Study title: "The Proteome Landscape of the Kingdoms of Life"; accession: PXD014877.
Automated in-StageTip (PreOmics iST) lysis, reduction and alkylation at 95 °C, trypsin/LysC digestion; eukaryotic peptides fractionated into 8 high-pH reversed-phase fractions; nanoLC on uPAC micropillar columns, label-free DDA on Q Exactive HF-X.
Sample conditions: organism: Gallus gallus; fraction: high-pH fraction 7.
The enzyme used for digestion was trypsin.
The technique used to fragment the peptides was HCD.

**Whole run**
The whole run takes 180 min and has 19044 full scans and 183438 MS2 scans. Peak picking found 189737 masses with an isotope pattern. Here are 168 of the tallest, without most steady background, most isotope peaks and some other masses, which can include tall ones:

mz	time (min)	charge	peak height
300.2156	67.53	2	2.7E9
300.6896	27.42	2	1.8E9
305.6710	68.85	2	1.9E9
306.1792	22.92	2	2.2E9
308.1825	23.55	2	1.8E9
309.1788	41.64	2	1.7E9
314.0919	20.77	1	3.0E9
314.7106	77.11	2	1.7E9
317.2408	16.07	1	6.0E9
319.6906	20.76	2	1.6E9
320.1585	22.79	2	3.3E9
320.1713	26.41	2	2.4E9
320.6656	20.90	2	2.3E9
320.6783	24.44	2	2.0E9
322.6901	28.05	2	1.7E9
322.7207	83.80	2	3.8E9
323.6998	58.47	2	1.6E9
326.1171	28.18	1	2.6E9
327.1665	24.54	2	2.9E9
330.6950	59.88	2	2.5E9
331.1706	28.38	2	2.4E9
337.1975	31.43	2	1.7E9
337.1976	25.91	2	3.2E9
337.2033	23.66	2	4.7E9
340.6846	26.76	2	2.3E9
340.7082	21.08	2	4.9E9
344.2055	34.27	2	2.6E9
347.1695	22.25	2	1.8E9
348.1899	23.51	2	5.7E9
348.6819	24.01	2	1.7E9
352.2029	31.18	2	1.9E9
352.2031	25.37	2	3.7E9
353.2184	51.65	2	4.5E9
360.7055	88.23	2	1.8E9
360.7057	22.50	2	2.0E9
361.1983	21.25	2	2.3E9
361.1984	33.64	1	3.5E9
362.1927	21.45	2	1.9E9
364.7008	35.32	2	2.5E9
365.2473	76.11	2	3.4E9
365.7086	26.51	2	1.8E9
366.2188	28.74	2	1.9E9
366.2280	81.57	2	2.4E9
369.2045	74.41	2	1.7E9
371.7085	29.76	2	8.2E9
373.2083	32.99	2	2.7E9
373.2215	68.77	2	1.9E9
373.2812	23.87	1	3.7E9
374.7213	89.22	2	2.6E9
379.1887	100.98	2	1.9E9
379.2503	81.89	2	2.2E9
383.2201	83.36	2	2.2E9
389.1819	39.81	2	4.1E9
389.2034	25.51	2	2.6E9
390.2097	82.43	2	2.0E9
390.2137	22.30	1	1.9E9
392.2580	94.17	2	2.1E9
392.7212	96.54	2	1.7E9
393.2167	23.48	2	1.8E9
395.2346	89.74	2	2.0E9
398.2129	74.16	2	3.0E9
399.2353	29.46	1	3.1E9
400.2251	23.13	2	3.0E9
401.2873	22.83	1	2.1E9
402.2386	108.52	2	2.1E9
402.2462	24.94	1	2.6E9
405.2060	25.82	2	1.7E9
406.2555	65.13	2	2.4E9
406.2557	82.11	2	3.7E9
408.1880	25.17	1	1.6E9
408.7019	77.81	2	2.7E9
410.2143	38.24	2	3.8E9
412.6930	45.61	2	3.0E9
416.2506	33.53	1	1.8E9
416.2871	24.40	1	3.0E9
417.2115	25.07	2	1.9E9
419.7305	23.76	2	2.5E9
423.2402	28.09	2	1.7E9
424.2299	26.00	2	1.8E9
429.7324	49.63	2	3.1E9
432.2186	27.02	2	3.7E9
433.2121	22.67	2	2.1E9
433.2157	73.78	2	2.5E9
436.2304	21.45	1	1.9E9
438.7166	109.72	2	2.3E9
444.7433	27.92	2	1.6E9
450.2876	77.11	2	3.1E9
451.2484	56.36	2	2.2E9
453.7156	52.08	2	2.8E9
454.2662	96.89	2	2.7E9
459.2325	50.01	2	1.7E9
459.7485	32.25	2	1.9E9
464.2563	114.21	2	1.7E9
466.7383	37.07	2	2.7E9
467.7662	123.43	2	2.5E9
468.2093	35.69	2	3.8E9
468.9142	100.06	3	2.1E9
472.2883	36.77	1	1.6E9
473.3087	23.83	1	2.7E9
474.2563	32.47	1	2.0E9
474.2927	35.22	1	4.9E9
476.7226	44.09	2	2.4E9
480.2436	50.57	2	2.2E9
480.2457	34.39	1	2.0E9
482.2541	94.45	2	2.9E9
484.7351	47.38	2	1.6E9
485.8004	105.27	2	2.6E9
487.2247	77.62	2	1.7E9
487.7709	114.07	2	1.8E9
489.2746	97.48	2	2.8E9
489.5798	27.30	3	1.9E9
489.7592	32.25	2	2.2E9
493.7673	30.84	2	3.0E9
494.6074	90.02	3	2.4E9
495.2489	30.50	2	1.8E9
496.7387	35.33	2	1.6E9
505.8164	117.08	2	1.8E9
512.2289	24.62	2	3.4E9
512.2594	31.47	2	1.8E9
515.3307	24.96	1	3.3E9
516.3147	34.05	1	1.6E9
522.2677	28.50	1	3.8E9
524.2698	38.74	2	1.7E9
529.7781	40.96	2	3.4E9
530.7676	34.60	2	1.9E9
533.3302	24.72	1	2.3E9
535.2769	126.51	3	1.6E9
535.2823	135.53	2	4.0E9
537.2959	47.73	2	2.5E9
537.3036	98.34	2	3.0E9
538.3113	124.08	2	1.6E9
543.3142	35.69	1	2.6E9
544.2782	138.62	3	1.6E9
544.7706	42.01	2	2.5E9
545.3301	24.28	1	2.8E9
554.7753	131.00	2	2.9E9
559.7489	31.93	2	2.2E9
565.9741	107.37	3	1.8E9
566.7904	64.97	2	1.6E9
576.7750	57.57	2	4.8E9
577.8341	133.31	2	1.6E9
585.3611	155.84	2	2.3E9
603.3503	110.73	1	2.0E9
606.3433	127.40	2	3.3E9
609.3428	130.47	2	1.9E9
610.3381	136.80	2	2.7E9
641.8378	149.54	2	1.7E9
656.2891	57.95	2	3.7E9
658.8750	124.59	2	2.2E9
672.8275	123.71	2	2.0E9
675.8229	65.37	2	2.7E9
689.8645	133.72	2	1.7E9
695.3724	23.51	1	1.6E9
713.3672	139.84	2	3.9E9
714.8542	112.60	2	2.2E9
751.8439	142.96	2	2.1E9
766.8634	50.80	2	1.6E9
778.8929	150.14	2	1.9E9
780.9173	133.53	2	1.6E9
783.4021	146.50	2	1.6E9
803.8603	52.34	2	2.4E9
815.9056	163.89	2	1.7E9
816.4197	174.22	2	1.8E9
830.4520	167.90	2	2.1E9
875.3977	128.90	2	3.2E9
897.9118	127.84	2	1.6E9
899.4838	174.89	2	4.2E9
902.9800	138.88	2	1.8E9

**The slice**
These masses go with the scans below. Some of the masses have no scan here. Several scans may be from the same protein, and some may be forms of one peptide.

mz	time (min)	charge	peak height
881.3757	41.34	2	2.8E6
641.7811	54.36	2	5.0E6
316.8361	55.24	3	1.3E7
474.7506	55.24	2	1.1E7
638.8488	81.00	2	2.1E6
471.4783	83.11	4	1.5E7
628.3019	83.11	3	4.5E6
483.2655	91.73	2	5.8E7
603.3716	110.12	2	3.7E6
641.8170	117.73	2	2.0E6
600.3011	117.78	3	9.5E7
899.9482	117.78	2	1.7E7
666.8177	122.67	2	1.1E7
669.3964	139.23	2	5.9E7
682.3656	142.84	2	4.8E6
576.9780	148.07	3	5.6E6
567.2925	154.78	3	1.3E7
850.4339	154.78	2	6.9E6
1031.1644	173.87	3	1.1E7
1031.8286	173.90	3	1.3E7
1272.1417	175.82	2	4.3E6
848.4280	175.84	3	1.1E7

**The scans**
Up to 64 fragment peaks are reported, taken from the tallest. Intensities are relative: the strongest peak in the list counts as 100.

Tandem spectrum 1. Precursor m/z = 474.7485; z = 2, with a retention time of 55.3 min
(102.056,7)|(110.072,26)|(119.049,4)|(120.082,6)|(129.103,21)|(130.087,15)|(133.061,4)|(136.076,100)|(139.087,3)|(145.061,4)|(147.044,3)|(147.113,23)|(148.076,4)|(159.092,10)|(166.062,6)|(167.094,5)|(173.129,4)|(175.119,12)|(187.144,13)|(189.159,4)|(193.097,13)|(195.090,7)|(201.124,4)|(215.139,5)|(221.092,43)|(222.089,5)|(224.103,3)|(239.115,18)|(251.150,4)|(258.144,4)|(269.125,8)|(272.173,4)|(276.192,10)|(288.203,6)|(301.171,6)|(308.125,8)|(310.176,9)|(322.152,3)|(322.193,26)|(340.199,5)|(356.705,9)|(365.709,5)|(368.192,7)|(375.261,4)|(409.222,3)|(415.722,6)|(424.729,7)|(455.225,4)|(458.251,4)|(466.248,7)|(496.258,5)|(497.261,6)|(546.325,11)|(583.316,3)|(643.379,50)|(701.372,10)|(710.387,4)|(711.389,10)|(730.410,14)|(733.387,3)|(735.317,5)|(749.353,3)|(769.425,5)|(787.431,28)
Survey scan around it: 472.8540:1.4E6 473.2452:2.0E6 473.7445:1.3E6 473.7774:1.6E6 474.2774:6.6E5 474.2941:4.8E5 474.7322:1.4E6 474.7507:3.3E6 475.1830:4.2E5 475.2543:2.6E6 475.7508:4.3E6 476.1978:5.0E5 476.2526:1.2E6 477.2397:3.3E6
Labelled peaks: y_1+ +K = 147.113, y_2+ +Y = 310.176, y_3+ +W = 496.258, y_5+ +TI = 710.387, b_2+ +TH = 239.115, y_1-H2O+ = 129.103, y_1-NH3+ = 130.087, b_3-H2O+ = 322.152, immonium H = 110.072, immonium Y = 136.076, immonium W = 159.092
Leading candidate: THTIWYK 55%

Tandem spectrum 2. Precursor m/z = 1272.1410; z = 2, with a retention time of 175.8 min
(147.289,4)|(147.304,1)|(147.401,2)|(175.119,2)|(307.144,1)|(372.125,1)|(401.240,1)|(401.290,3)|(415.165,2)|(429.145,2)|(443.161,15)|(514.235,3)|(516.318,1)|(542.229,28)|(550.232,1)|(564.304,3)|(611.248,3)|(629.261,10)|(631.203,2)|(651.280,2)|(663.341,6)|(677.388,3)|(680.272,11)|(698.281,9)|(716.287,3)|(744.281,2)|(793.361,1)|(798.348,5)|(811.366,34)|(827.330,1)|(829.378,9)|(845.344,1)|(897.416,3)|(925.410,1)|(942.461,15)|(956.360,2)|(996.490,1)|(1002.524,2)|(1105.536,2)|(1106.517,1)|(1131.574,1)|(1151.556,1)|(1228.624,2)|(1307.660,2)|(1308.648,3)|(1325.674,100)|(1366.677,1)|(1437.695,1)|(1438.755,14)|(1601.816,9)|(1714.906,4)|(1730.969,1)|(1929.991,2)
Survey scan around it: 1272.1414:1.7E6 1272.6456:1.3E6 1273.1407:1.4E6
Labelled peaks: y_1+ +R = 175.119, y_3+ +LL = 401.290, y_4+ +D = 516.318, y_8+ = 1002.524, y_9+ +E = 1131.574, y_10+ +P = 1228.624, y_11+ +P = 1325.674, y_11++ = 663.341, y_12+ +L = 1438.755, y_13+ +Y = 1601.816, y_14+ +L = 1714.906, b_3+ +C[Pyro-carbamidomethyl]LD = 372.125, b_4+ +A = 443.161, b_5+ +V = 542.229, b_6+ +S = 629.261, b_7+ +S = 716.287, b_8+ +L = 829.378, b_9+ +L = 942.461, b_10+ +Y = 1105.536, y_11-H2O+ = 1307.660, y_11-NH3+ = 1308.648, b_6-H2O+ = 611.248, b_7-H2O+ = 698.281, b_8-H2O+ = 811.366, a_4+ = 415.165, a_5+ = 514.235, int. SSLL = 401.240
Leading candidate: C[Pyro-carbamidomethyl]LDAVSSLLYLPPEQQTEDLLR 70%

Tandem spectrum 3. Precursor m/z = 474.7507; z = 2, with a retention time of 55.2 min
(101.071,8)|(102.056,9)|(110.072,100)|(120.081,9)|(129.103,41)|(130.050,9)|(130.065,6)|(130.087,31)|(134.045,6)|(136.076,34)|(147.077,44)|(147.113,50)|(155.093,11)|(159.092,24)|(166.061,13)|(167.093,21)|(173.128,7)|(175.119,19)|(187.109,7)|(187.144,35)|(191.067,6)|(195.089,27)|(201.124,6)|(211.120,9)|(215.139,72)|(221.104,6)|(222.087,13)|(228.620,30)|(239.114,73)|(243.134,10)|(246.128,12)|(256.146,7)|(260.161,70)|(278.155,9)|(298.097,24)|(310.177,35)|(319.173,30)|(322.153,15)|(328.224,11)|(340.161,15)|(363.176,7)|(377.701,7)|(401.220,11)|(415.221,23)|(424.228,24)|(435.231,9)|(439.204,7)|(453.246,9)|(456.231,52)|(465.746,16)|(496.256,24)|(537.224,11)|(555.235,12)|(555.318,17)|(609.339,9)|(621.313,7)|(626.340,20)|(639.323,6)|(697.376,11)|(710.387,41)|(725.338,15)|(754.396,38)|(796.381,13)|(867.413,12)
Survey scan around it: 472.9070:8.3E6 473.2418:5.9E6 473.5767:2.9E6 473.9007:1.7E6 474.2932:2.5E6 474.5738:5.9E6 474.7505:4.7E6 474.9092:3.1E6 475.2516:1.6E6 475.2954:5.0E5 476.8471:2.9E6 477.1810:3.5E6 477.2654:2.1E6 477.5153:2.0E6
Labelled peaks: y_1+ +K = 147.113, y_2+ +Y = 310.177, y_3+ +W = 496.256, y_4+ +I = 609.339, y_5+ +T = 710.387, y_6++ +H = 424.228, b_2+ +TH = 239.114, b_3+ +T = 340.161, b_4+ +I = 453.246, b_5+ +W = 639.323, y_1-H2O+ = 129.103, y_1-NH3+ = 130.087, y_6-H2O++ = 415.221, b_2-H2O+ = 221.104, b_3-H2O+ = 322.153, b_4-H2O+ = 435.231, b_5-H2O+ = 621.313, a_2+ = 211.120, precursor-H2O++ = 465.746, int. TI-CO = 187.144, int. TI = 215.139, int. TIW = 401.220, immonium H = 110.072, immonium Y = 136.076, immonium W = 159.092
Leading candidate: THTIWYK 99%

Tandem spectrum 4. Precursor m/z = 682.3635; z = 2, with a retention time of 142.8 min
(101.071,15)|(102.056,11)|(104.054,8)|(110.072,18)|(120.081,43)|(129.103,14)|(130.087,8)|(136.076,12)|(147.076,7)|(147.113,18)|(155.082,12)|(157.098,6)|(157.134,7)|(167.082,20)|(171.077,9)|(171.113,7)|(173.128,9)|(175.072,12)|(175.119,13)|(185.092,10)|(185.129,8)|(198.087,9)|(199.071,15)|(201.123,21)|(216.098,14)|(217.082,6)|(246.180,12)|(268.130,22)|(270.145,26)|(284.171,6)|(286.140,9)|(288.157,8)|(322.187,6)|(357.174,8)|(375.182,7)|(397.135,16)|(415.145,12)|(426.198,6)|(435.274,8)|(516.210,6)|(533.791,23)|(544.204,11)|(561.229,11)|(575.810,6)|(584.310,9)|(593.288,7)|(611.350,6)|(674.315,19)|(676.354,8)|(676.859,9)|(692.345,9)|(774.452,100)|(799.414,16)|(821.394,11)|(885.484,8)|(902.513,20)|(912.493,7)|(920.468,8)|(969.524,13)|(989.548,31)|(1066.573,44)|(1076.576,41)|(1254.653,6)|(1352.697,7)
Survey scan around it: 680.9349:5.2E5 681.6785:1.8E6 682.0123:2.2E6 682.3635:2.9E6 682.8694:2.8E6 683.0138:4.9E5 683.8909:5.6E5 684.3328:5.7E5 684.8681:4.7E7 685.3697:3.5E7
Labelled peaks: y_1+ +R = 175.119, y_2+ +F = 322.187, y_3+ +L = 435.274, y_6+ +PLE = 774.452, y_7+ +Q = 902.513, y_8+ +S = 989.548, y_9+ +S = 1076.576, b_2+ +SS = 175.072, b_3+ +L = 288.157, b_4+ +S = 375.182, y_7-NH3+ = 885.484, b_3-H2O+ = 270.145, b_4-H2O+ = 357.174, a_2+ = 147.076, immonium Q = 101.071, immonium E = 102.056, immonium F = 120.081
Leading candidate: SSLSSQPLELFR 99%

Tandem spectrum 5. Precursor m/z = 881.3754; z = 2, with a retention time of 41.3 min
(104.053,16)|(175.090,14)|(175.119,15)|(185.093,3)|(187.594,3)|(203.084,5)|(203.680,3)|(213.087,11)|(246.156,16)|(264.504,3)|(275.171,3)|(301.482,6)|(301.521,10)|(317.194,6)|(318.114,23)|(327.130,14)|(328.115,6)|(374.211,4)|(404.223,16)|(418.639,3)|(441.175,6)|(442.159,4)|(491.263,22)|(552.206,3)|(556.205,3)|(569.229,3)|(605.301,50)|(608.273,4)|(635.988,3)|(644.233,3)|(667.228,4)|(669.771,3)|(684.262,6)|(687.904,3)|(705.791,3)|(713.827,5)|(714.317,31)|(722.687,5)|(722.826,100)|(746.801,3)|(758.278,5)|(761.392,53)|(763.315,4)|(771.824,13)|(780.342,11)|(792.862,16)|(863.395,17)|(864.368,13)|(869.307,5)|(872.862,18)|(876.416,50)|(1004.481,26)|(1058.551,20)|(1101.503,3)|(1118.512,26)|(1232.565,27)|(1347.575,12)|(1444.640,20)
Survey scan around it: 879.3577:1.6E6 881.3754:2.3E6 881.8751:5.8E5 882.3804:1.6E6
Labelled peaks: y_1+ +R = 175.119, y_2+ +A = 246.156, y_3+ +A = 317.194, y_4+ +S = 404.223, y_5+ +S = 491.263, y_6+ +N = 605.301, y_8+ +GV = 761.392, y_9+ +D = 876.416, y_10+ +Q = 1004.481, y_11+ +N = 1118.512, y_12+ +N = 1232.565, y_13+ +D = 1347.575, y_14+ +P = 1444.640, y_14++ = 722.826, y_15++ +D = 780.342, b_2+ +MA = 203.084, b_3+ +D = 318.114, b_6+ +PDN = 644.233, b_7+ +N = 758.278, y_11-NH3+ = 1101.503, y_12-NH3++ = 608.273, y_14-H2O++ = 713.827, y_14-NH3++ = 714.317, y_15-NH3++ = 771.824, b_8-NH3+ = 869.307, a_2+ = 175.090, precursor-NH3++ = 872.862, int. DP-CO = 185.093, int. DP = 213.087, int. PDN = 327.130, int. DPD = 328.115, int. PDNN = 441.175, int. DPDN = 442.159, int. PDNNQ = 569.229, int. PDNNQD = 684.262, immonium M = 104.053
Leading candidate: MADPDNNQDGVNSSAAR 99%

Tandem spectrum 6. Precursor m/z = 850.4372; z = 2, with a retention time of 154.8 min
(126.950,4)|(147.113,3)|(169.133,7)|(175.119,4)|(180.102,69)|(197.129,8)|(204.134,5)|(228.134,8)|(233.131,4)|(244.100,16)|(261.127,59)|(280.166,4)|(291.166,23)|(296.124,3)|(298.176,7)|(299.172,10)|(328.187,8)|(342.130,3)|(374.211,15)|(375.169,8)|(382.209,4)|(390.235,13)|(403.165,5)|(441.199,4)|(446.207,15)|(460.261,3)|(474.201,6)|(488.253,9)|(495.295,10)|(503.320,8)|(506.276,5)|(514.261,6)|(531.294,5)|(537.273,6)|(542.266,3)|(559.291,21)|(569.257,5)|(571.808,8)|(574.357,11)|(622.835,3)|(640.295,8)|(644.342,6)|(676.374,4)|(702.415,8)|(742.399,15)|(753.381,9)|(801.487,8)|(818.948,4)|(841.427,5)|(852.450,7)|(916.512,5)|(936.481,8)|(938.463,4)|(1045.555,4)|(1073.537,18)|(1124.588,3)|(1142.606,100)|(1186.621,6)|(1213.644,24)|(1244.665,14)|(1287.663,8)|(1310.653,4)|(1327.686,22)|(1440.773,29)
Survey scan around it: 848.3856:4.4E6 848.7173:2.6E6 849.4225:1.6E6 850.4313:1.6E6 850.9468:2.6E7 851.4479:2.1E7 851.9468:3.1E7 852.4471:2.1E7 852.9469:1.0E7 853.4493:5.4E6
Labelled peaks: y_1+ +R = 175.119, y_7+ = 936.481, y_8+ +H = 1073.537, y_8++ = 537.273, y_9+ +I = 1186.621, y_10+ +T = 1287.663, y_10++ = 644.342, y_12++ +PV = 742.399, b_3-H2O+ = 296.124, precursor-H2O++ = 841.427
Leading candidate: DTPVTIHNLEEYLR 90%
Likely interfering peptide: IM[Oxidation]LNAPEDVQALVSGK (2+, m/z 850.94): y_1+ = 147.113, y_2+ = 204.134, b_2+ = 261.127, y_3+ = 291.166, b_3+ = 374.211, y_4+ = 390.235, b_4+ = 488.253, y_5+ = 503.320, b_5+ = 559.291, y_6+ = 574.357, y_7+ = 702.415, y_8+ = 801.487, y_9+ = 916.512, y_10+ = 1045.555, y_11+ = 1142.606, y_12+ = 1213.644, y_13+ = 1327.686, y_14+ = 1440.773

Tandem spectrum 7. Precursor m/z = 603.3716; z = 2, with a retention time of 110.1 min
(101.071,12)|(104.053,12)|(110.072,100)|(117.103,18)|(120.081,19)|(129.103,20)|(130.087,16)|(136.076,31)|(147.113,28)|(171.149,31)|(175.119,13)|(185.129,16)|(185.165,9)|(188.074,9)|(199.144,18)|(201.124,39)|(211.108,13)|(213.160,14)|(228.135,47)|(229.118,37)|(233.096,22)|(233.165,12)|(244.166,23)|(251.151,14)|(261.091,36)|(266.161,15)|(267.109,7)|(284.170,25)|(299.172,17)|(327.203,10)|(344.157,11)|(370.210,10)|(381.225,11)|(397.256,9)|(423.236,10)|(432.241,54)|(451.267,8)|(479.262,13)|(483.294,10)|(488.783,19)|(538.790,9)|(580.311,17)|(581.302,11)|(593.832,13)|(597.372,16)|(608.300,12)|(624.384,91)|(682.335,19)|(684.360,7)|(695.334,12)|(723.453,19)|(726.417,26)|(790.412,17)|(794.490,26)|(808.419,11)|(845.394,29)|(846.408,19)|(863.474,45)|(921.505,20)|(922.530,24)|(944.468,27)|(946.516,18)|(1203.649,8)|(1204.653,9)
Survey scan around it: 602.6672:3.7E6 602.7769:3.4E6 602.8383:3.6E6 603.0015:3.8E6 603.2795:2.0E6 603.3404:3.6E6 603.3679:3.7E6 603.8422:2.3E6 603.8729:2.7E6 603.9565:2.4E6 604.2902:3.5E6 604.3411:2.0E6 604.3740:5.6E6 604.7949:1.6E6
Labelled peaks: y_1+ +R = 175.119, y_6+ = 624.384, y_7+ +V = 723.453, y_8+ +A = 794.490, b_2+ +LA = 185.129, b_5+ +VQA = 483.294, immonium Q = 101.071
Leading candidate: LAVQAVPPAALR 90%

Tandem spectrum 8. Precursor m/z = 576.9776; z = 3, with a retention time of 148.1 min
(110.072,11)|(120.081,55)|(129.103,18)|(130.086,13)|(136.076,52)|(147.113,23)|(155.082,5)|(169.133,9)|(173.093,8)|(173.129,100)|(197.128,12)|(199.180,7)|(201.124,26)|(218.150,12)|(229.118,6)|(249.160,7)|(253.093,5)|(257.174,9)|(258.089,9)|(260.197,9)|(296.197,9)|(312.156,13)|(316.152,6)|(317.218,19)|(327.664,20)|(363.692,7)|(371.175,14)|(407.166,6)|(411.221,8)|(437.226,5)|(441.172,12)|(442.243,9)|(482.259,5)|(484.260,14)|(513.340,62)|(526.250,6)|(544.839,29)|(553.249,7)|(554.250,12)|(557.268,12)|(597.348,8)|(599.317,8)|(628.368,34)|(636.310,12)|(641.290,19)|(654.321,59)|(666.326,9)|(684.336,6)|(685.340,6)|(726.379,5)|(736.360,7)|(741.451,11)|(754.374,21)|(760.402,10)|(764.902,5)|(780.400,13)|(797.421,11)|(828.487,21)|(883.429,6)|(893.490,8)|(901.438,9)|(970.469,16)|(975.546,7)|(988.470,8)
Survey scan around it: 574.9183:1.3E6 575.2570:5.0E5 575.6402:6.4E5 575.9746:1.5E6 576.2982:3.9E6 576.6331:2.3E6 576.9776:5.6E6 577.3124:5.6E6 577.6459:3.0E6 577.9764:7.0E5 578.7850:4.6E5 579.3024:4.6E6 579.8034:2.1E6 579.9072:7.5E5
Labelled peaks: y_1+ +K = 147.113, y_2+ +A = 218.150, y_3+ +V = 317.218, y_5+ +PV = 513.340, y_5++ = 257.174, y_6+ +D = 628.368, y_7+ +I = 741.451, y_8+ +S = 828.487, y_9+ +F = 975.546, y_14++ = 764.902, b_2+ +SL = 201.124, b_6+ = 641.290, b_7+ +L = 754.374, b_8+ +F = 901.438, b_9+ +S = 988.470, y_1-H2O+ = 129.103, y_1-NH3+ = 130.086, b_7-H2O+ = 736.360, b_8-H2O+ = 883.429, b_9-H2O+ = 970.469, a_2+ = 173.129, a_7+ = 726.379, int. PV-CO = 169.133, int. PV = 197.128, int. DL = 229.118, int. HD = 253.093, int. PVV = 296.197, int. DPV = 312.156, int. SID = 316.152, int. DPVV = 411.221, int. TSHD = 441.172, immonium H = 110.072, immonium F = 120.081
Leading candidate: SLTSHDLFSIDPVVAK 99%

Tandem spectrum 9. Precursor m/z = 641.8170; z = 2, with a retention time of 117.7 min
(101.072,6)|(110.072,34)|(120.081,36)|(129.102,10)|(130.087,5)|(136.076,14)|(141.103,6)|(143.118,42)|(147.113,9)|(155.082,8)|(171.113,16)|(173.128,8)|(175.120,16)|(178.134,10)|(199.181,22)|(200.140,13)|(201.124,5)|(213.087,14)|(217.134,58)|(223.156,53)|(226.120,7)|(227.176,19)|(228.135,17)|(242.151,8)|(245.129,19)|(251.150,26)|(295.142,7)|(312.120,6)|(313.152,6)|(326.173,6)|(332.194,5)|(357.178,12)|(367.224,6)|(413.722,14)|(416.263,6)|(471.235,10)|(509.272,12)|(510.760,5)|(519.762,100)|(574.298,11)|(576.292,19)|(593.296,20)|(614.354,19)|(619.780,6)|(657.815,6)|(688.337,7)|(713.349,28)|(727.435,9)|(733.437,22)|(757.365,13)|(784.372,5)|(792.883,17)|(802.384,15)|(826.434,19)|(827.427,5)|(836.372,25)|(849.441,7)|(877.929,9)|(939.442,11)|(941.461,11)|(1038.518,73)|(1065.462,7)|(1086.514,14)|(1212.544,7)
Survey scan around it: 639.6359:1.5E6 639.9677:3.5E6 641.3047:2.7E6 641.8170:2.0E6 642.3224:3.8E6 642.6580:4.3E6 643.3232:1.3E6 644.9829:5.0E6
Labelled peaks: y_1+ +R = 175.120, y_4+ +GAL = 416.263, y_5+ +C[Carbamidomethyl] = 576.292, y_6+ +H = 713.349, y_6++ = 357.178, y_7+ +L = 826.434, y_7++ = 413.722, y_8+ +D = 941.461, y_8++ = 471.235, y_9+ +P = 1038.518, y_9++ = 519.762, y_10++ +F = 593.296, b_2+ +PF = 245.129, y_9-H2O++ = 510.760, a_2+ = 217.134, int. PD = 213.087, int. LH-CO = 223.156, int. GAL = 242.151, int. LH = 251.150, int. PDL = 326.173, immonium H = 110.072, immonium F = 120.081
Leading candidate: PFPDLHC[Carbamidomethyl]GALR 90%

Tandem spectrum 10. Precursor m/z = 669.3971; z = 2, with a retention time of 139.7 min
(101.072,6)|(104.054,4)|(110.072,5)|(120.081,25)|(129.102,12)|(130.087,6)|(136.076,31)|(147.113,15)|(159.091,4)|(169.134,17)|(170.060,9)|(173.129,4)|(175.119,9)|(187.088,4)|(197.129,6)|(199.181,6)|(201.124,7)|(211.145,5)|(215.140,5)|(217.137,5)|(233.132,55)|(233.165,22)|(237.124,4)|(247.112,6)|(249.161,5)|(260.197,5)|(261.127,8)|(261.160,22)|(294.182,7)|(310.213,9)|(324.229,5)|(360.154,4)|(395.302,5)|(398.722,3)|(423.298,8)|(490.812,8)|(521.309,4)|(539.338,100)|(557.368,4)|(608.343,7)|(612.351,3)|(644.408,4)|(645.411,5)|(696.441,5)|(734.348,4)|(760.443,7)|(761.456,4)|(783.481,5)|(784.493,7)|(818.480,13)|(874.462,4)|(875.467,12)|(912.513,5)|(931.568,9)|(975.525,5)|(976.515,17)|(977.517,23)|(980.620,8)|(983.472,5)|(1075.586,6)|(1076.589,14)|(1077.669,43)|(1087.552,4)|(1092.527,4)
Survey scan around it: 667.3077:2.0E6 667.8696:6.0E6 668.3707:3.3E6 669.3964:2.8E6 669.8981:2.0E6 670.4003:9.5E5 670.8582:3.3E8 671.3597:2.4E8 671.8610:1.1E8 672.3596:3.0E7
Labelled peaks: y_1+ +K = 147.113, y_2+ +I = 260.197, y_5+ +SPL = 557.368, y_7+ +QV = 784.493, y_9+ +PV = 980.620, y_9++ = 490.812, y_10+ +P = 1077.669, y_10++ = 539.338, b_2+ +M[Oxidation]I = 261.127, y_1-H2O+ = 129.102, y_1-NH3+ = 130.087, b_2-CH4SO+ = 197.129, b_3-CH4SO+ = 294.182, a_2+ = 233.132, int. PLI = 324.229, int. PPVQV = 521.309, int. PPVQVS = 608.343, immonium Q = 101.072, immonium M = 104.054
Leading candidate: M[Oxidation]IPPVQVSPLIK 99%

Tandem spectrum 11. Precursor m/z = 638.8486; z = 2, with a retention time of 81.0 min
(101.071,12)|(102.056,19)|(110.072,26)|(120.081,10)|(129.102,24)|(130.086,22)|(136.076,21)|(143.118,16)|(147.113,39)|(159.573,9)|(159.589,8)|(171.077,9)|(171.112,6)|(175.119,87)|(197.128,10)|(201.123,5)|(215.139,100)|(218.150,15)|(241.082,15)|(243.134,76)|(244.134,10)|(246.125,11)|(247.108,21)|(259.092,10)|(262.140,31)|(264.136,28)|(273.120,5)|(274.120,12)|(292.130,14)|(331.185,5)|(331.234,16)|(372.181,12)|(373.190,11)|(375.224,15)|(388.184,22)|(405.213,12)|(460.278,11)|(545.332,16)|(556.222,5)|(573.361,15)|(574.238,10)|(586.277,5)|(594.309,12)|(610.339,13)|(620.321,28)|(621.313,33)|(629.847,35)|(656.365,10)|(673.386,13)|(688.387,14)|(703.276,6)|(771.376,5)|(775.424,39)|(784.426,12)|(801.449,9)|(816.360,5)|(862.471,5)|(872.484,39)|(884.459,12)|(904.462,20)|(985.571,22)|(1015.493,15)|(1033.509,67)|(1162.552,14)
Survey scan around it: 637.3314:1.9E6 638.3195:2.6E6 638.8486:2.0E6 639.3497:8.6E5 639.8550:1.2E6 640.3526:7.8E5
Labelled peaks: y_1+ +K = 147.113, y_2+ +D = 262.140, y_3+ +I = 375.224, y_5+ +GI = 545.332, y_6+ +Q = 673.386, y_7+ +Q = 801.449, y_8+ +A = 872.484, y_9+ +L = 985.571, b_2+ +QY = 292.130, b_3+ +L = 405.213, y_1-H2O+ = 129.102, y_1-NH3+ = 130.086, y_6-NH3+ = 656.365, y_7-NH3+ = 784.426, b_2-H2O+ = 274.120, b_3-NH3+ = 388.184, b_7-H2O+ = 771.376, b_8-H2O+ = 884.459, a_1+ = 101.071, a_2+ = 264.136, precursor-H2O++ = 629.847, immonium Y = 136.076
Leading candidate: QYLAQQGIIDK 99%

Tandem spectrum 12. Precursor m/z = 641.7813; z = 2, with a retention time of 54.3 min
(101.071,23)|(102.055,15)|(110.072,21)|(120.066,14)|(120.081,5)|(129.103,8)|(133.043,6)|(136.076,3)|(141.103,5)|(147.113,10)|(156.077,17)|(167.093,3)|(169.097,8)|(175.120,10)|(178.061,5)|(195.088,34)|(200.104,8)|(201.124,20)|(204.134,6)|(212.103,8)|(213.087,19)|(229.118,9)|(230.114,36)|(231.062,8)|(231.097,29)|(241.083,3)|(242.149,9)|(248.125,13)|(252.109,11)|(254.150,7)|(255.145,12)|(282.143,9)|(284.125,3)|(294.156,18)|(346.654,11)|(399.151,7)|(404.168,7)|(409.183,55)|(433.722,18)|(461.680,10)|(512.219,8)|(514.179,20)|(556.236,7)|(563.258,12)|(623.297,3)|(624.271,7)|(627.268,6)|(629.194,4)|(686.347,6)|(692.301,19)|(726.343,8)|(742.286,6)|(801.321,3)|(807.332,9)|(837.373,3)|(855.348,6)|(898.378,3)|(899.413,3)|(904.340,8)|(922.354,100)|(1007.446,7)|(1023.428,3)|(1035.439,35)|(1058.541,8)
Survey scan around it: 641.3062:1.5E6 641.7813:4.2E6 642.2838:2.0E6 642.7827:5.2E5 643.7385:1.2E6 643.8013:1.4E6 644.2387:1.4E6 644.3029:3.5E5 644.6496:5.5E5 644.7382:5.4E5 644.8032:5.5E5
Labelled peaks: y_1+ +T = 120.066, y_2+ +Q = 248.125, b_2+ +GH = 195.088, b_3+ +V = 294.156, b_4+ +D = 409.183, b_6+ +PG = 563.258, b_7+ +E = 692.301, b_7++ = 346.654, b_8+ +D = 807.332, b_8++ = 404.168, b_9+ +D = 922.354, b_9++ = 461.680, b_10+ +L = 1035.439, y_1-H2O+ = 102.055, y_2-H2O+ = 230.114, y_2-NH3+ = 231.097, b_9-H2O+ = 904.340, a_2+ = 167.093, a_10+ = 1007.446, int. DL-CO = 201.124, int. DP = 213.087, int. DL = 229.118, int. DD = 231.062, int. LQ = 242.149, int. PGE = 284.125, int. DPGE = 399.151, int. PGEDD = 514.179, int. PGEDDL = 627.268, immonium Q = 101.071, immonium H = 110.072
Leading candidate: GHVDPGEDDLQT 99%

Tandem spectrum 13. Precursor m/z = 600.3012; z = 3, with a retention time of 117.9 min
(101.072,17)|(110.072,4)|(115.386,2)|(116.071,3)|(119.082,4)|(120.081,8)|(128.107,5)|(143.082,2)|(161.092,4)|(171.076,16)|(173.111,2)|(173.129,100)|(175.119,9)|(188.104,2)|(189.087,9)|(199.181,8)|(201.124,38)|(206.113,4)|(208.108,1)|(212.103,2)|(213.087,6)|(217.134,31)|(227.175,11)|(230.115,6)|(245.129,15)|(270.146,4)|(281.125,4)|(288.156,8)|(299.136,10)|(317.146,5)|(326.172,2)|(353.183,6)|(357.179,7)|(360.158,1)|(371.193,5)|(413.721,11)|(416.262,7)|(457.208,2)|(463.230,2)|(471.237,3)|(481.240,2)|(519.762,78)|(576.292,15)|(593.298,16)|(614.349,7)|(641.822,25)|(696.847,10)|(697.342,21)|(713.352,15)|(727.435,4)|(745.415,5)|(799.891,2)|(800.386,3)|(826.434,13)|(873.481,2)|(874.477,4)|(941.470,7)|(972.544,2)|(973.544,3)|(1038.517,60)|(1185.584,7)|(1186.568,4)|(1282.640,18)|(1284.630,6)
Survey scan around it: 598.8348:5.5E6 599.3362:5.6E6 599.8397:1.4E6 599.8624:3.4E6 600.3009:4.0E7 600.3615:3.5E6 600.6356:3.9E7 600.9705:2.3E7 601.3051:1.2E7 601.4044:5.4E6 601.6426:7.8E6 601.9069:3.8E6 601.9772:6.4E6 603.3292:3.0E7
Relative to scan 9, this peptide measures about 516.26 Da heavier. Shared peaks include scan 9's y_6++, y_7+, y_7++, y_8+, y_8++, y_9+, y_9++ and y_10++.
Labelled peaks: y_1+ +R = 175.119, y_4+ +GAL = 416.262, y_5+ +C[Carbamidomethyl] = 576.292, y_6+ +H = 713.352, y_6++ = 357.179, y_7+ +L = 826.434, y_7++ = 413.721, y_8+ +D = 941.470, y_8++ = 471.237, y_9+ +P = 1038.517, y_9++ = 519.762, y_10+ +F = 1185.584, y_10++ = 593.298, y_11+ +P = 1282.640, y_11++ = 641.822, y_14++ +STQ = 799.891, b_2+ +SI = 201.124, b_3+ +S = 288.156, y_12-H2O++ = 696.847, y_12-NH3++ = 697.342, b_3-H2O+ = 270.146, b_4-H2O+ = 371.193, a_2+ = 173.129, int. ST-CO = 161.092, int. ST-H2O = 171.076, int. ST = 189.087, int. TQ-H2O = 212.103, int. PD = 213.087, int. PF-CO = 217.134, int. TQ = 230.115, int. PF = 245.129, int. STQ-H2O = 299.136, int. STQ = 317.146, int. PDL = 326.172, int. FPD = 360.158, int. PFPD = 457.208, int. PDLH = 463.230, immonium Q = 101.072, immonium H = 110.072, immonium F = 120.081
Leading candidate: SISTQPFPDLHC[Carbamidomethyl]GALR 99%

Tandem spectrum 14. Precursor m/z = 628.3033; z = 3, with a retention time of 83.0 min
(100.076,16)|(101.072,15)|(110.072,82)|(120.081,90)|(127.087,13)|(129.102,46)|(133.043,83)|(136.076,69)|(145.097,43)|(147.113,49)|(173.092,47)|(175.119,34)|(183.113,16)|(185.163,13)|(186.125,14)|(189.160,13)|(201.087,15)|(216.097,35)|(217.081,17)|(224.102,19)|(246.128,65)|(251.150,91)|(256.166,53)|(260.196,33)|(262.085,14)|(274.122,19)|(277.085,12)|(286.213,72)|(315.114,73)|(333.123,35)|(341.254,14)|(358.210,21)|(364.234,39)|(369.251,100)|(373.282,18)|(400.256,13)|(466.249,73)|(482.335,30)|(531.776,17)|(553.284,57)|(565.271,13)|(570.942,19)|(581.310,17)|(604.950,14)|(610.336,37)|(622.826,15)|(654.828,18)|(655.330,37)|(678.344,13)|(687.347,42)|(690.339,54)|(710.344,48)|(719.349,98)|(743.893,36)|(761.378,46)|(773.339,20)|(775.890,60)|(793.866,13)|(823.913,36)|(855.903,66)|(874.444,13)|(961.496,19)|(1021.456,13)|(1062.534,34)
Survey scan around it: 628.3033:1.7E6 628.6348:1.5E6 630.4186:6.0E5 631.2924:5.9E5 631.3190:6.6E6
Labelled peaks: y_1+ +R = 175.119, y_4+ +PHG = 466.249, y_5+ +S = 553.284, y_6+ +H = 690.339, y_7+ +A = 761.378, y_9+ +SL = 961.496, y_10+ +T = 1062.534, y_10++ = 531.776, y_11++ +V = 581.310, y_12++ +M[Oxidation] = 654.828, y_13++ +E = 719.349, y_14++ +I = 775.890, y_15++ +C[Carbamidomethyl] = 855.903, y_15+++ = 570.942, b_2+ +AT = 173.092, b_3+ +C[Carbamidomethyl] = 333.123, y_12-CH4SO++ = 622.826, y_13-CH4SO++ = 687.347, y_13-H2O++ = 710.344, y_14-CH4SO++ = 743.893, b_3-H2O+ = 315.114, a_2+ = 145.097, immonium H = 110.072, immonium C(cam) = 133.043
Leading candidate: ATC[Carbamidomethyl]IEM[Oxidation]VTSLAHSPHGR 99%

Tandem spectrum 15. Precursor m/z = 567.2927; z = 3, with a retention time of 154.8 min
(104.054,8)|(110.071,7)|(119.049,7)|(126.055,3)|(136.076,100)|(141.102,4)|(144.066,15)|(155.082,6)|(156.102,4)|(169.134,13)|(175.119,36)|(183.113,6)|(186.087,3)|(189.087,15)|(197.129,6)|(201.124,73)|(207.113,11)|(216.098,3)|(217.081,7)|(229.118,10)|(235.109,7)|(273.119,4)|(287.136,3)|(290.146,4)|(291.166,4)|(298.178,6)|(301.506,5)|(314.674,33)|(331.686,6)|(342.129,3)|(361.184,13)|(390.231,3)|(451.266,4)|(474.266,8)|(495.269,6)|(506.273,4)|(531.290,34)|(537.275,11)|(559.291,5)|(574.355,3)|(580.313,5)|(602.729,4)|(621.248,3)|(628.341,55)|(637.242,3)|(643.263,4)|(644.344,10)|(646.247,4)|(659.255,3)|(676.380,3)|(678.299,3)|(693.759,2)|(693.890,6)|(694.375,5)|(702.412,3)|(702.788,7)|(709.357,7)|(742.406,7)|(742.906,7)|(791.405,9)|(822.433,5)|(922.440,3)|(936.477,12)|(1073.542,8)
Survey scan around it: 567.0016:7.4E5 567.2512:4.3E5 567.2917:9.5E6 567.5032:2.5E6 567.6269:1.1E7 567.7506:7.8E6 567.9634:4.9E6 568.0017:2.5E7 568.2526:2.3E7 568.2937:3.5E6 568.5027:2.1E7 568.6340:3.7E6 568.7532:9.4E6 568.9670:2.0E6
Same neutral mass as scan 6, at another charge and at about the same time. Shared peaks include that scan's y_1+, y_7+, y_8+, y_8++, y_10++ and y_12++.
Labelled peaks: y_1+ +R = 175.119, y_3+ +YL = 451.266, y_4+ +E = 580.313, y_5+ +E = 709.357, y_6+ +L = 822.433, y_7+ +N = 936.477, y_8+ +H = 1073.542, y_8++ = 537.275, y_10++ +TI = 644.344, y_12++ +PV = 742.406, y_12+++ = 495.269, b_2+ +DT = 217.081, a_2+ = 189.087, int. TPV = 298.178, immonium H = 110.071, immonium Y = 136.076, y_12++ M+1 = 742.906
Leading candidate: DTPVTIHNLEEYLR 99%

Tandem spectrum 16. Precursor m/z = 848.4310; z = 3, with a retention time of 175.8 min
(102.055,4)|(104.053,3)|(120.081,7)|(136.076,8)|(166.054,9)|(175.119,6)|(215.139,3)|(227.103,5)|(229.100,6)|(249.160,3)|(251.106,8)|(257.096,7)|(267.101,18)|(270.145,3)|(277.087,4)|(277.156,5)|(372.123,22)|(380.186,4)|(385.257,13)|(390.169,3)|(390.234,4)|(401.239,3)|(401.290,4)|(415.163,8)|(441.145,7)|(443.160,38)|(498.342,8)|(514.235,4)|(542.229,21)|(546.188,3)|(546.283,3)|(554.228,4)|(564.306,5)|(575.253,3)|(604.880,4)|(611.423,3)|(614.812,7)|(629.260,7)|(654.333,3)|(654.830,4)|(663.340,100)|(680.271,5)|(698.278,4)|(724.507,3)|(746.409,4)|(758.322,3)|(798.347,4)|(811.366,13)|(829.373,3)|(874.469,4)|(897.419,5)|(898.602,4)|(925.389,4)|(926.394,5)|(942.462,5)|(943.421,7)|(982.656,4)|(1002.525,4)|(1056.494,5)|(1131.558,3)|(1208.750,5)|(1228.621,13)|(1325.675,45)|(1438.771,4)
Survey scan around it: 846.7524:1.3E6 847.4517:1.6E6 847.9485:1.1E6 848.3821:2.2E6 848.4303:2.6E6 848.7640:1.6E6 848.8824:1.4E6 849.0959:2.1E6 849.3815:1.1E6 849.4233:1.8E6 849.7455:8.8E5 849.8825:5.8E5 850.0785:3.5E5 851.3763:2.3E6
Labelled peaks: y_1+ +R = 175.119, y_3+ +LL = 401.290, y_6+ +TED = 746.409, y_7+ +Q = 874.469, y_8+ +Q = 1002.525, y_9+ +E = 1131.558, y_10+ +P = 1228.621, y_10++ = 614.812, y_11+ +P = 1325.675, y_11++ = 663.340, y_12+ +L = 1438.771, b_2+ +C[Pyro-carbamidomethyl]L = 257.096, b_3+ +D = 372.123, b_4+ +A = 443.160, b_5+ +V = 542.229, b_6+ +S = 629.260, b_8+ +SL = 829.373, b_9+ +L = 942.462, y_11-H2O++ = 654.333, y_11-NH3++ = 654.830, b_7-H2O+ = 698.278, b_8-H2O+ = 811.366, a_2+ = 229.100, a_4+ = 415.163, a_5+ = 514.235, int. PE = 227.103, int. LY-CO = 249.160, int. LY = 277.156, int. SSLL = 401.239, immonium E = 102.055, immonium Y = 136.076
Leading candidate: C[Pyro-carbamidomethyl]LDAVSSLLYLPPEQQTEDLLR 75%

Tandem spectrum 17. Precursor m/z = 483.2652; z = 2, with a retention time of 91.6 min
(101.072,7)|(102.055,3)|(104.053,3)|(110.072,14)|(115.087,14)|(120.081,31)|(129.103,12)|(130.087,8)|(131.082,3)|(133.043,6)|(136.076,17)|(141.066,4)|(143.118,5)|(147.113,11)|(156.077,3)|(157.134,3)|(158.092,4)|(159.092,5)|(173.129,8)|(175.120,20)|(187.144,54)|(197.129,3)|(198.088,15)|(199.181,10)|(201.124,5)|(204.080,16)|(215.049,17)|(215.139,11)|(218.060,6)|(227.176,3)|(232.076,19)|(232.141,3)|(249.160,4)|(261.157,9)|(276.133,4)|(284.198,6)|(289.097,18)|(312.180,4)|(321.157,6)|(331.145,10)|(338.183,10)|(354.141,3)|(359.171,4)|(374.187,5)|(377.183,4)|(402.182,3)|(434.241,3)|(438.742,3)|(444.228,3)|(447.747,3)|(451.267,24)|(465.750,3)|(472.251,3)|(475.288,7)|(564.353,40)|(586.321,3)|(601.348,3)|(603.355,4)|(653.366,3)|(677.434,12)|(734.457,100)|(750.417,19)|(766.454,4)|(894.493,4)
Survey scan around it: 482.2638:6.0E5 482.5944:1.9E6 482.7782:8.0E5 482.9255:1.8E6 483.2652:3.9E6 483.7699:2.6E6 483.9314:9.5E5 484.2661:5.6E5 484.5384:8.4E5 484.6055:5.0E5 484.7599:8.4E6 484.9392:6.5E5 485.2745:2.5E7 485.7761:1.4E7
Labelled peaks: y_1+ +R = 175.120, y_2+ +Y = 338.183, y_3+ +I = 451.267, y_4+ +I = 564.353, y_5+ +L = 677.434, y_6+ +G = 734.457, y_7+ +C[Carbamidomethyl] = 894.493, y_7++ = 447.747, b_2+ +AC[Carbamidomethyl] = 232.076, b_3+ +G = 289.097, b_4+ +L = 402.182, y_1-NH3+ = 158.092, y_2-NH3+ = 321.157, y_3-NH3+ = 434.241, a_2+ = 204.080, a_4+ = 374.187, int. LI-CO = 199.181, int. C[Carbamidomethyl]G = 218.060, int. LI = 227.176, int. GLI = 284.198, int. C[Carbamidomethyl]GL = 331.145, int. C[Carbamidomethyl]GLI = 444.228, immonium C(cam) = 133.043, immonium Y = 136.076
Leading candidate: AC[Carbamidomethyl]GLIIYR 50%; AC[Carbamidomethyl]GLLLYR 50%
The sequence fits with Ile and with Leu.

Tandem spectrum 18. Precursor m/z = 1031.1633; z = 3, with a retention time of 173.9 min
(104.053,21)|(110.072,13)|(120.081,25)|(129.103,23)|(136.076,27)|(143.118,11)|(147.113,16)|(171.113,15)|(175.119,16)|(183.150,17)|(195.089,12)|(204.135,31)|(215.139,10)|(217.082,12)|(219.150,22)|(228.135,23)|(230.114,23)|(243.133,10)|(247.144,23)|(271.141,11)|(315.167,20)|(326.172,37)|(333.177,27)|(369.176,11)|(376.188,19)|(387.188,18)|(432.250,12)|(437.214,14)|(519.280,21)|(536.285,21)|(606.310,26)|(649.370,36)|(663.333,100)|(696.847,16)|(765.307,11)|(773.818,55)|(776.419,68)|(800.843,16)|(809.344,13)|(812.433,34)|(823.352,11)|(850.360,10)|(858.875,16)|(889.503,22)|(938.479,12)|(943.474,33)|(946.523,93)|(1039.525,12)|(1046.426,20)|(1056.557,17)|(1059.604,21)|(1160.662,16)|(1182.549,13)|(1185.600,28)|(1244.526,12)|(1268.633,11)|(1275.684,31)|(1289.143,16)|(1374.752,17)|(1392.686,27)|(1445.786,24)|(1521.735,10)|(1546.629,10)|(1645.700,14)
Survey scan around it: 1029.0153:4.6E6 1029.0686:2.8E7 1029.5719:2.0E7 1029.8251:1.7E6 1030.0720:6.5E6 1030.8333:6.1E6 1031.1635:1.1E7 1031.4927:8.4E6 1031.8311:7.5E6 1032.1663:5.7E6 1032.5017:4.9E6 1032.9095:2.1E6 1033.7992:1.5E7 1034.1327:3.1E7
Labelled peaks: y_1+ +K = 147.113, y_2+ +G = 204.135, y_3+ +E = 333.177, y_4+ +V = 432.250, y_5+ +S = 519.280, y_6+ +S = 606.310, y_7+ +G = 663.333, y_8+ +L = 776.419, y_9+ +I = 889.503, y_10+ +G = 946.523, y_11+ +L = 1059.604, y_12+ +T = 1160.662, y_13+ +D = 1275.684, y_14+ +V = 1374.752, y_15+ +A = 1445.786, b_2+ +VF = 247.144, b_3+ +E = 376.188, b_9+ = 1046.426, b_11+ +PT = 1244.526, b_14+ +MNG = 1546.629, b_14++ = 773.818, b_15+ +V = 1645.700, b_15++ = 823.352, b_16++ +A = 858.875, y_1-H2O+ = 129.103, y_3-H2O+ = 315.167, b_14-NH3++ = 765.307, b_16-NH3++ = 850.360, a_2+ = 219.150, int. VA-CO = 143.118, int. VA = 171.113, int. TL = 215.139, int. ES = 217.082, int. GVA = 228.135, int. NGV = 271.141, int. AVDT = 387.188, immonium M = 104.053, immonium H = 110.072, immonium F = 120.081
Leading candidate: VFEMAESHDPTMNGVAVDTLGILGSSVEGK at M+1 99%

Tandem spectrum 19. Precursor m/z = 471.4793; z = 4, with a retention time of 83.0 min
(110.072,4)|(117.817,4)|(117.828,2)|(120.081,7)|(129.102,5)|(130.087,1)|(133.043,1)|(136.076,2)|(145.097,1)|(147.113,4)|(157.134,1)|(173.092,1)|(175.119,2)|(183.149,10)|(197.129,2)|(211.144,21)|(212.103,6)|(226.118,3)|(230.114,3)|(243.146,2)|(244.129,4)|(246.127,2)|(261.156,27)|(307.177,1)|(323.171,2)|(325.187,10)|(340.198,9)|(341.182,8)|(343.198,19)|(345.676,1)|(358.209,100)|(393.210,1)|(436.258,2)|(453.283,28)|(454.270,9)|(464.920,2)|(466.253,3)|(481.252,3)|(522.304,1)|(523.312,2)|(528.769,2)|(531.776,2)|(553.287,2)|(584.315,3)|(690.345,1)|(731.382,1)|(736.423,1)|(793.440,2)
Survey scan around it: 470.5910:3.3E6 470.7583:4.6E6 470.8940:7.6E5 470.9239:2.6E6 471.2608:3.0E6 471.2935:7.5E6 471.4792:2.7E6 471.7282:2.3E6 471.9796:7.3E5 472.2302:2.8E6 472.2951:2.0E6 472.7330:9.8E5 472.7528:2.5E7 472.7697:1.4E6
Same neutral mass as scan 14, in a different charge state and at about the same time. Shared peaks include scan 14's b_2+, y_1+, y_4+, y_5+, y_6+ and y_10++.
Labelled peaks: y_1+ +R = 175.119, y_4+ +PHG = 466.253, y_5+ +S = 553.287, y_6+ +H = 690.345, y_6++ = 345.676, y_9++ +SLA = 481.252, y_10++ +T = 531.776, b_2+ +AT = 173.092, a_2+ = 145.097, immonium H = 110.072, immonium C(cam) = 133.043
Leading candidate: ATC[Carbamidomethyl]IEM[Oxidation]VTSLAHSPHGR 90%

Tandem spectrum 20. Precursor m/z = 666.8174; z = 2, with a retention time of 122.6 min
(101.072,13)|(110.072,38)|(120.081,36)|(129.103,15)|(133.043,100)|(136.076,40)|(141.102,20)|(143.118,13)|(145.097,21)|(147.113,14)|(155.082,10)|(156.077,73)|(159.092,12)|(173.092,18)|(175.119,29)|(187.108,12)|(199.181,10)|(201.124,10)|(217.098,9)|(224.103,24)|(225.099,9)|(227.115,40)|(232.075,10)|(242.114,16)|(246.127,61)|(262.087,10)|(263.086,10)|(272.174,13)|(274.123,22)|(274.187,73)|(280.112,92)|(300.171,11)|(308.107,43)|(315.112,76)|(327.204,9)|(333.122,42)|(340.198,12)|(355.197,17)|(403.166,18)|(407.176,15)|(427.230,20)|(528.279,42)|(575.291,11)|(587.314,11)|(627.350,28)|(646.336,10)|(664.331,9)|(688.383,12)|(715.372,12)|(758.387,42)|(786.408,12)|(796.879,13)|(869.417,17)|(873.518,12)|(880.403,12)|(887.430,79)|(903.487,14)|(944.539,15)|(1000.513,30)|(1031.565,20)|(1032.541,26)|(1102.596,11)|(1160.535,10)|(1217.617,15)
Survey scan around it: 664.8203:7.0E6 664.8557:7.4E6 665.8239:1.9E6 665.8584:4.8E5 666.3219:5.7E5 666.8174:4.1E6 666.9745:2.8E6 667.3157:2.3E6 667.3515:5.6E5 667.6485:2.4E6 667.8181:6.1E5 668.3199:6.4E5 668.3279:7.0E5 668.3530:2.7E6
Labelled peaks: y_1+ +H = 156.077, y_2+ +A = 227.115, y_3+ +L = 340.198, y_4+ +S = 427.230, y_5+ +T = 528.279, y_6+ +V = 627.350, y_7+ +M = 758.387, y_8+ +E = 887.430, y_9+ +I = 1000.513, y_10+ +C[Carbamidomethyl] = 1160.535, b_2+ +AT = 173.092, b_3+ +C[Carbamidomethyl] = 333.122, y_8-H2O+ = 869.417, b_2-H2O+ = 155.082, b_3-H2O+ = 315.112, a_2+ = 145.097, int. C[Carbamidomethyl]IE = 403.166, immonium H = 110.072, immonium C(cam) = 133.043
Leading candidate: ATC[Carbamidomethyl]IEMVTSLAH 99%

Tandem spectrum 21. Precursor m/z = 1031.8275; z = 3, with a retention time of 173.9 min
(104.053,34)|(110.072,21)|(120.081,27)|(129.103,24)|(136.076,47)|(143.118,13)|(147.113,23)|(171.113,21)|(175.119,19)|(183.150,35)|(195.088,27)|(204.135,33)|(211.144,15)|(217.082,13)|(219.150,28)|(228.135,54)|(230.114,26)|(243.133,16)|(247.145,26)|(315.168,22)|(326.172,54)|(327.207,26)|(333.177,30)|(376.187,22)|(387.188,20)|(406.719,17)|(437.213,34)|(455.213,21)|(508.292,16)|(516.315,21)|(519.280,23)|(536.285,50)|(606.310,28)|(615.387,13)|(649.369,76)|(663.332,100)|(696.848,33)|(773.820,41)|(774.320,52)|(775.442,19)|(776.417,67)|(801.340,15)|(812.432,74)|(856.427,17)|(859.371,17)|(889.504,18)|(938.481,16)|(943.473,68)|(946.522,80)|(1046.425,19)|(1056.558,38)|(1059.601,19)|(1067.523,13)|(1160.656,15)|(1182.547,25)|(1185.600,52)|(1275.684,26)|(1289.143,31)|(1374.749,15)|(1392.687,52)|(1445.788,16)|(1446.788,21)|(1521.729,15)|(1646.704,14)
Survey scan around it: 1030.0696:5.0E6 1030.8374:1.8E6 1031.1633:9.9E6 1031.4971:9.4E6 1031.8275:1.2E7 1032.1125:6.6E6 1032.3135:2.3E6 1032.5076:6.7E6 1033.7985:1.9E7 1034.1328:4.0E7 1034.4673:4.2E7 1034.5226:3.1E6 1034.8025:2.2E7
Labelled peaks: y_1+ +K = 147.113, y_2+ +G = 204.135, y_3+ +E = 333.177, y_5+ +SV = 519.280, y_6+ +S = 606.310, y_7+ +G = 663.332, y_8+ +L = 776.417, y_9+ +I = 889.504, y_10+ +G = 946.522, y_11+ +L = 1059.601, y_12+ +T = 1160.656, y_13+ +D = 1275.684, y_14+ +V = 1374.749, y_15+ +A = 1445.788, b_2+ +VF = 247.145, b_3+ +E = 376.187, b_9+ = 1046.425, b_16++ = 859.371, y_1-H2O+ = 129.103, y_3-H2O+ = 315.168, a_2+ = 219.150, int. GVA = 228.135, int. AVDT = 387.188, immonium M = 104.053, immonium H = 110.072, immonium F = 120.081, y_15+ M+1 = 1446.788
Leading candidate: VFEMAESHDPTMN[Deamidated]GVAVDTLGILGSSVEGK at M+2 90%

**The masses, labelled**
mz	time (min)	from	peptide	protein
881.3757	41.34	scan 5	MADPDNNQDGVNSSAAR	TRIP12
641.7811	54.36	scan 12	GHVDPGEDDLQT	NUDT2
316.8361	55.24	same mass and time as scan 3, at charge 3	THTIWYK	TRIP12
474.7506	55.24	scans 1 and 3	THTIWYK	TRIP12
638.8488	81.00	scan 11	QYLAQQGIIDK	PSMD5
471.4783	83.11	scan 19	ATC[Carbamidomethyl]IEM[Oxidation]VTSLAHSPHGR	PSMD5
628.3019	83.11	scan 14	ATC[Carbamidomethyl]IEM[Oxidation]VTSLAHSPHGR	PSMD5
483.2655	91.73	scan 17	AC[Carbamidomethyl]GLIIYR (I or L uncertain)	NUDT2
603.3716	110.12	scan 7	LAVQAVPPAALR	PSMD5
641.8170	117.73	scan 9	PFPDLHC[Carbamidomethyl]GALR	PSMD5
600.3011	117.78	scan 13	SISTQPFPDLHC[Carbamidomethyl]GALR	PSMD5
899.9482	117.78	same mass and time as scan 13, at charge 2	SISTQPFPDLHC[Carbamidomethyl]GALR	PSMD5
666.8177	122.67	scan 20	ATC[Carbamidomethyl]IEMVTSLAH	PSMD5
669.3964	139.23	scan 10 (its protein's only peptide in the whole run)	M[Oxidation]IPPVQVSPLIK	ATP5I (rests on one peptide)
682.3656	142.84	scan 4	SSLSSQPLELFR	PSMD5
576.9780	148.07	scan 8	SLTSHDLFSIDPVVAK	TRIP12
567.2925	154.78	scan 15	DTPVTIHNLEEYLR	TRIP12
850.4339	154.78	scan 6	DTPVTIHNLEEYLR	TRIP12
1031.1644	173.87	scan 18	VFEMAESHDPTMNGVAVDTLGILGSSVEGK at M+1	PSMD5
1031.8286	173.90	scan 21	VFEMAESHDPTMN[Deamidated]GVAVDTLGILGSSVEGK at M+2	PSMD5
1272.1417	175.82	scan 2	C[Pyro-carbamidomethyl]LDAVSSLLYLPPEQQTEDLLR (uncertain)	PSMD5, if the peptide is right
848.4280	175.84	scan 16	C[Pyro-carbamidomethyl]LDAVSSLLYLPPEQQTEDLLR (uncertain)	PSMD5, if the peptide is right

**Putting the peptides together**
- Scans 3, 5, 6, 8 and 15: 4 peptides of E3 ubiquitin-protein ligase (TRIP12, A0A8V0ZV74). These scans cover residues 396-412, 1466-1472, 1805-1820 and 1883-1896 of its 2065 residues. Scan 1 may belong here too.
- Scans 4, 7, 9, 11, 13, 14, 18, 19, 20 and 21: 8 peptides of 26S proteasome non-ATPase regulatory subunit 5 (PSMD5, A0A8V1AGU4). These scans cover residues 27-38, 225-252, 300-329 and 389-416 of its 504 residues. Scans 2 and 16 may belong here too.
- Scans 12 and 17: 2 peptides of Bis(5'-nucleosyl)-tetraphosphatase [asymmetrical] (NUDT2, R4GJX0). These scans cover residues 5-12 and 45-56 of its 148 residues.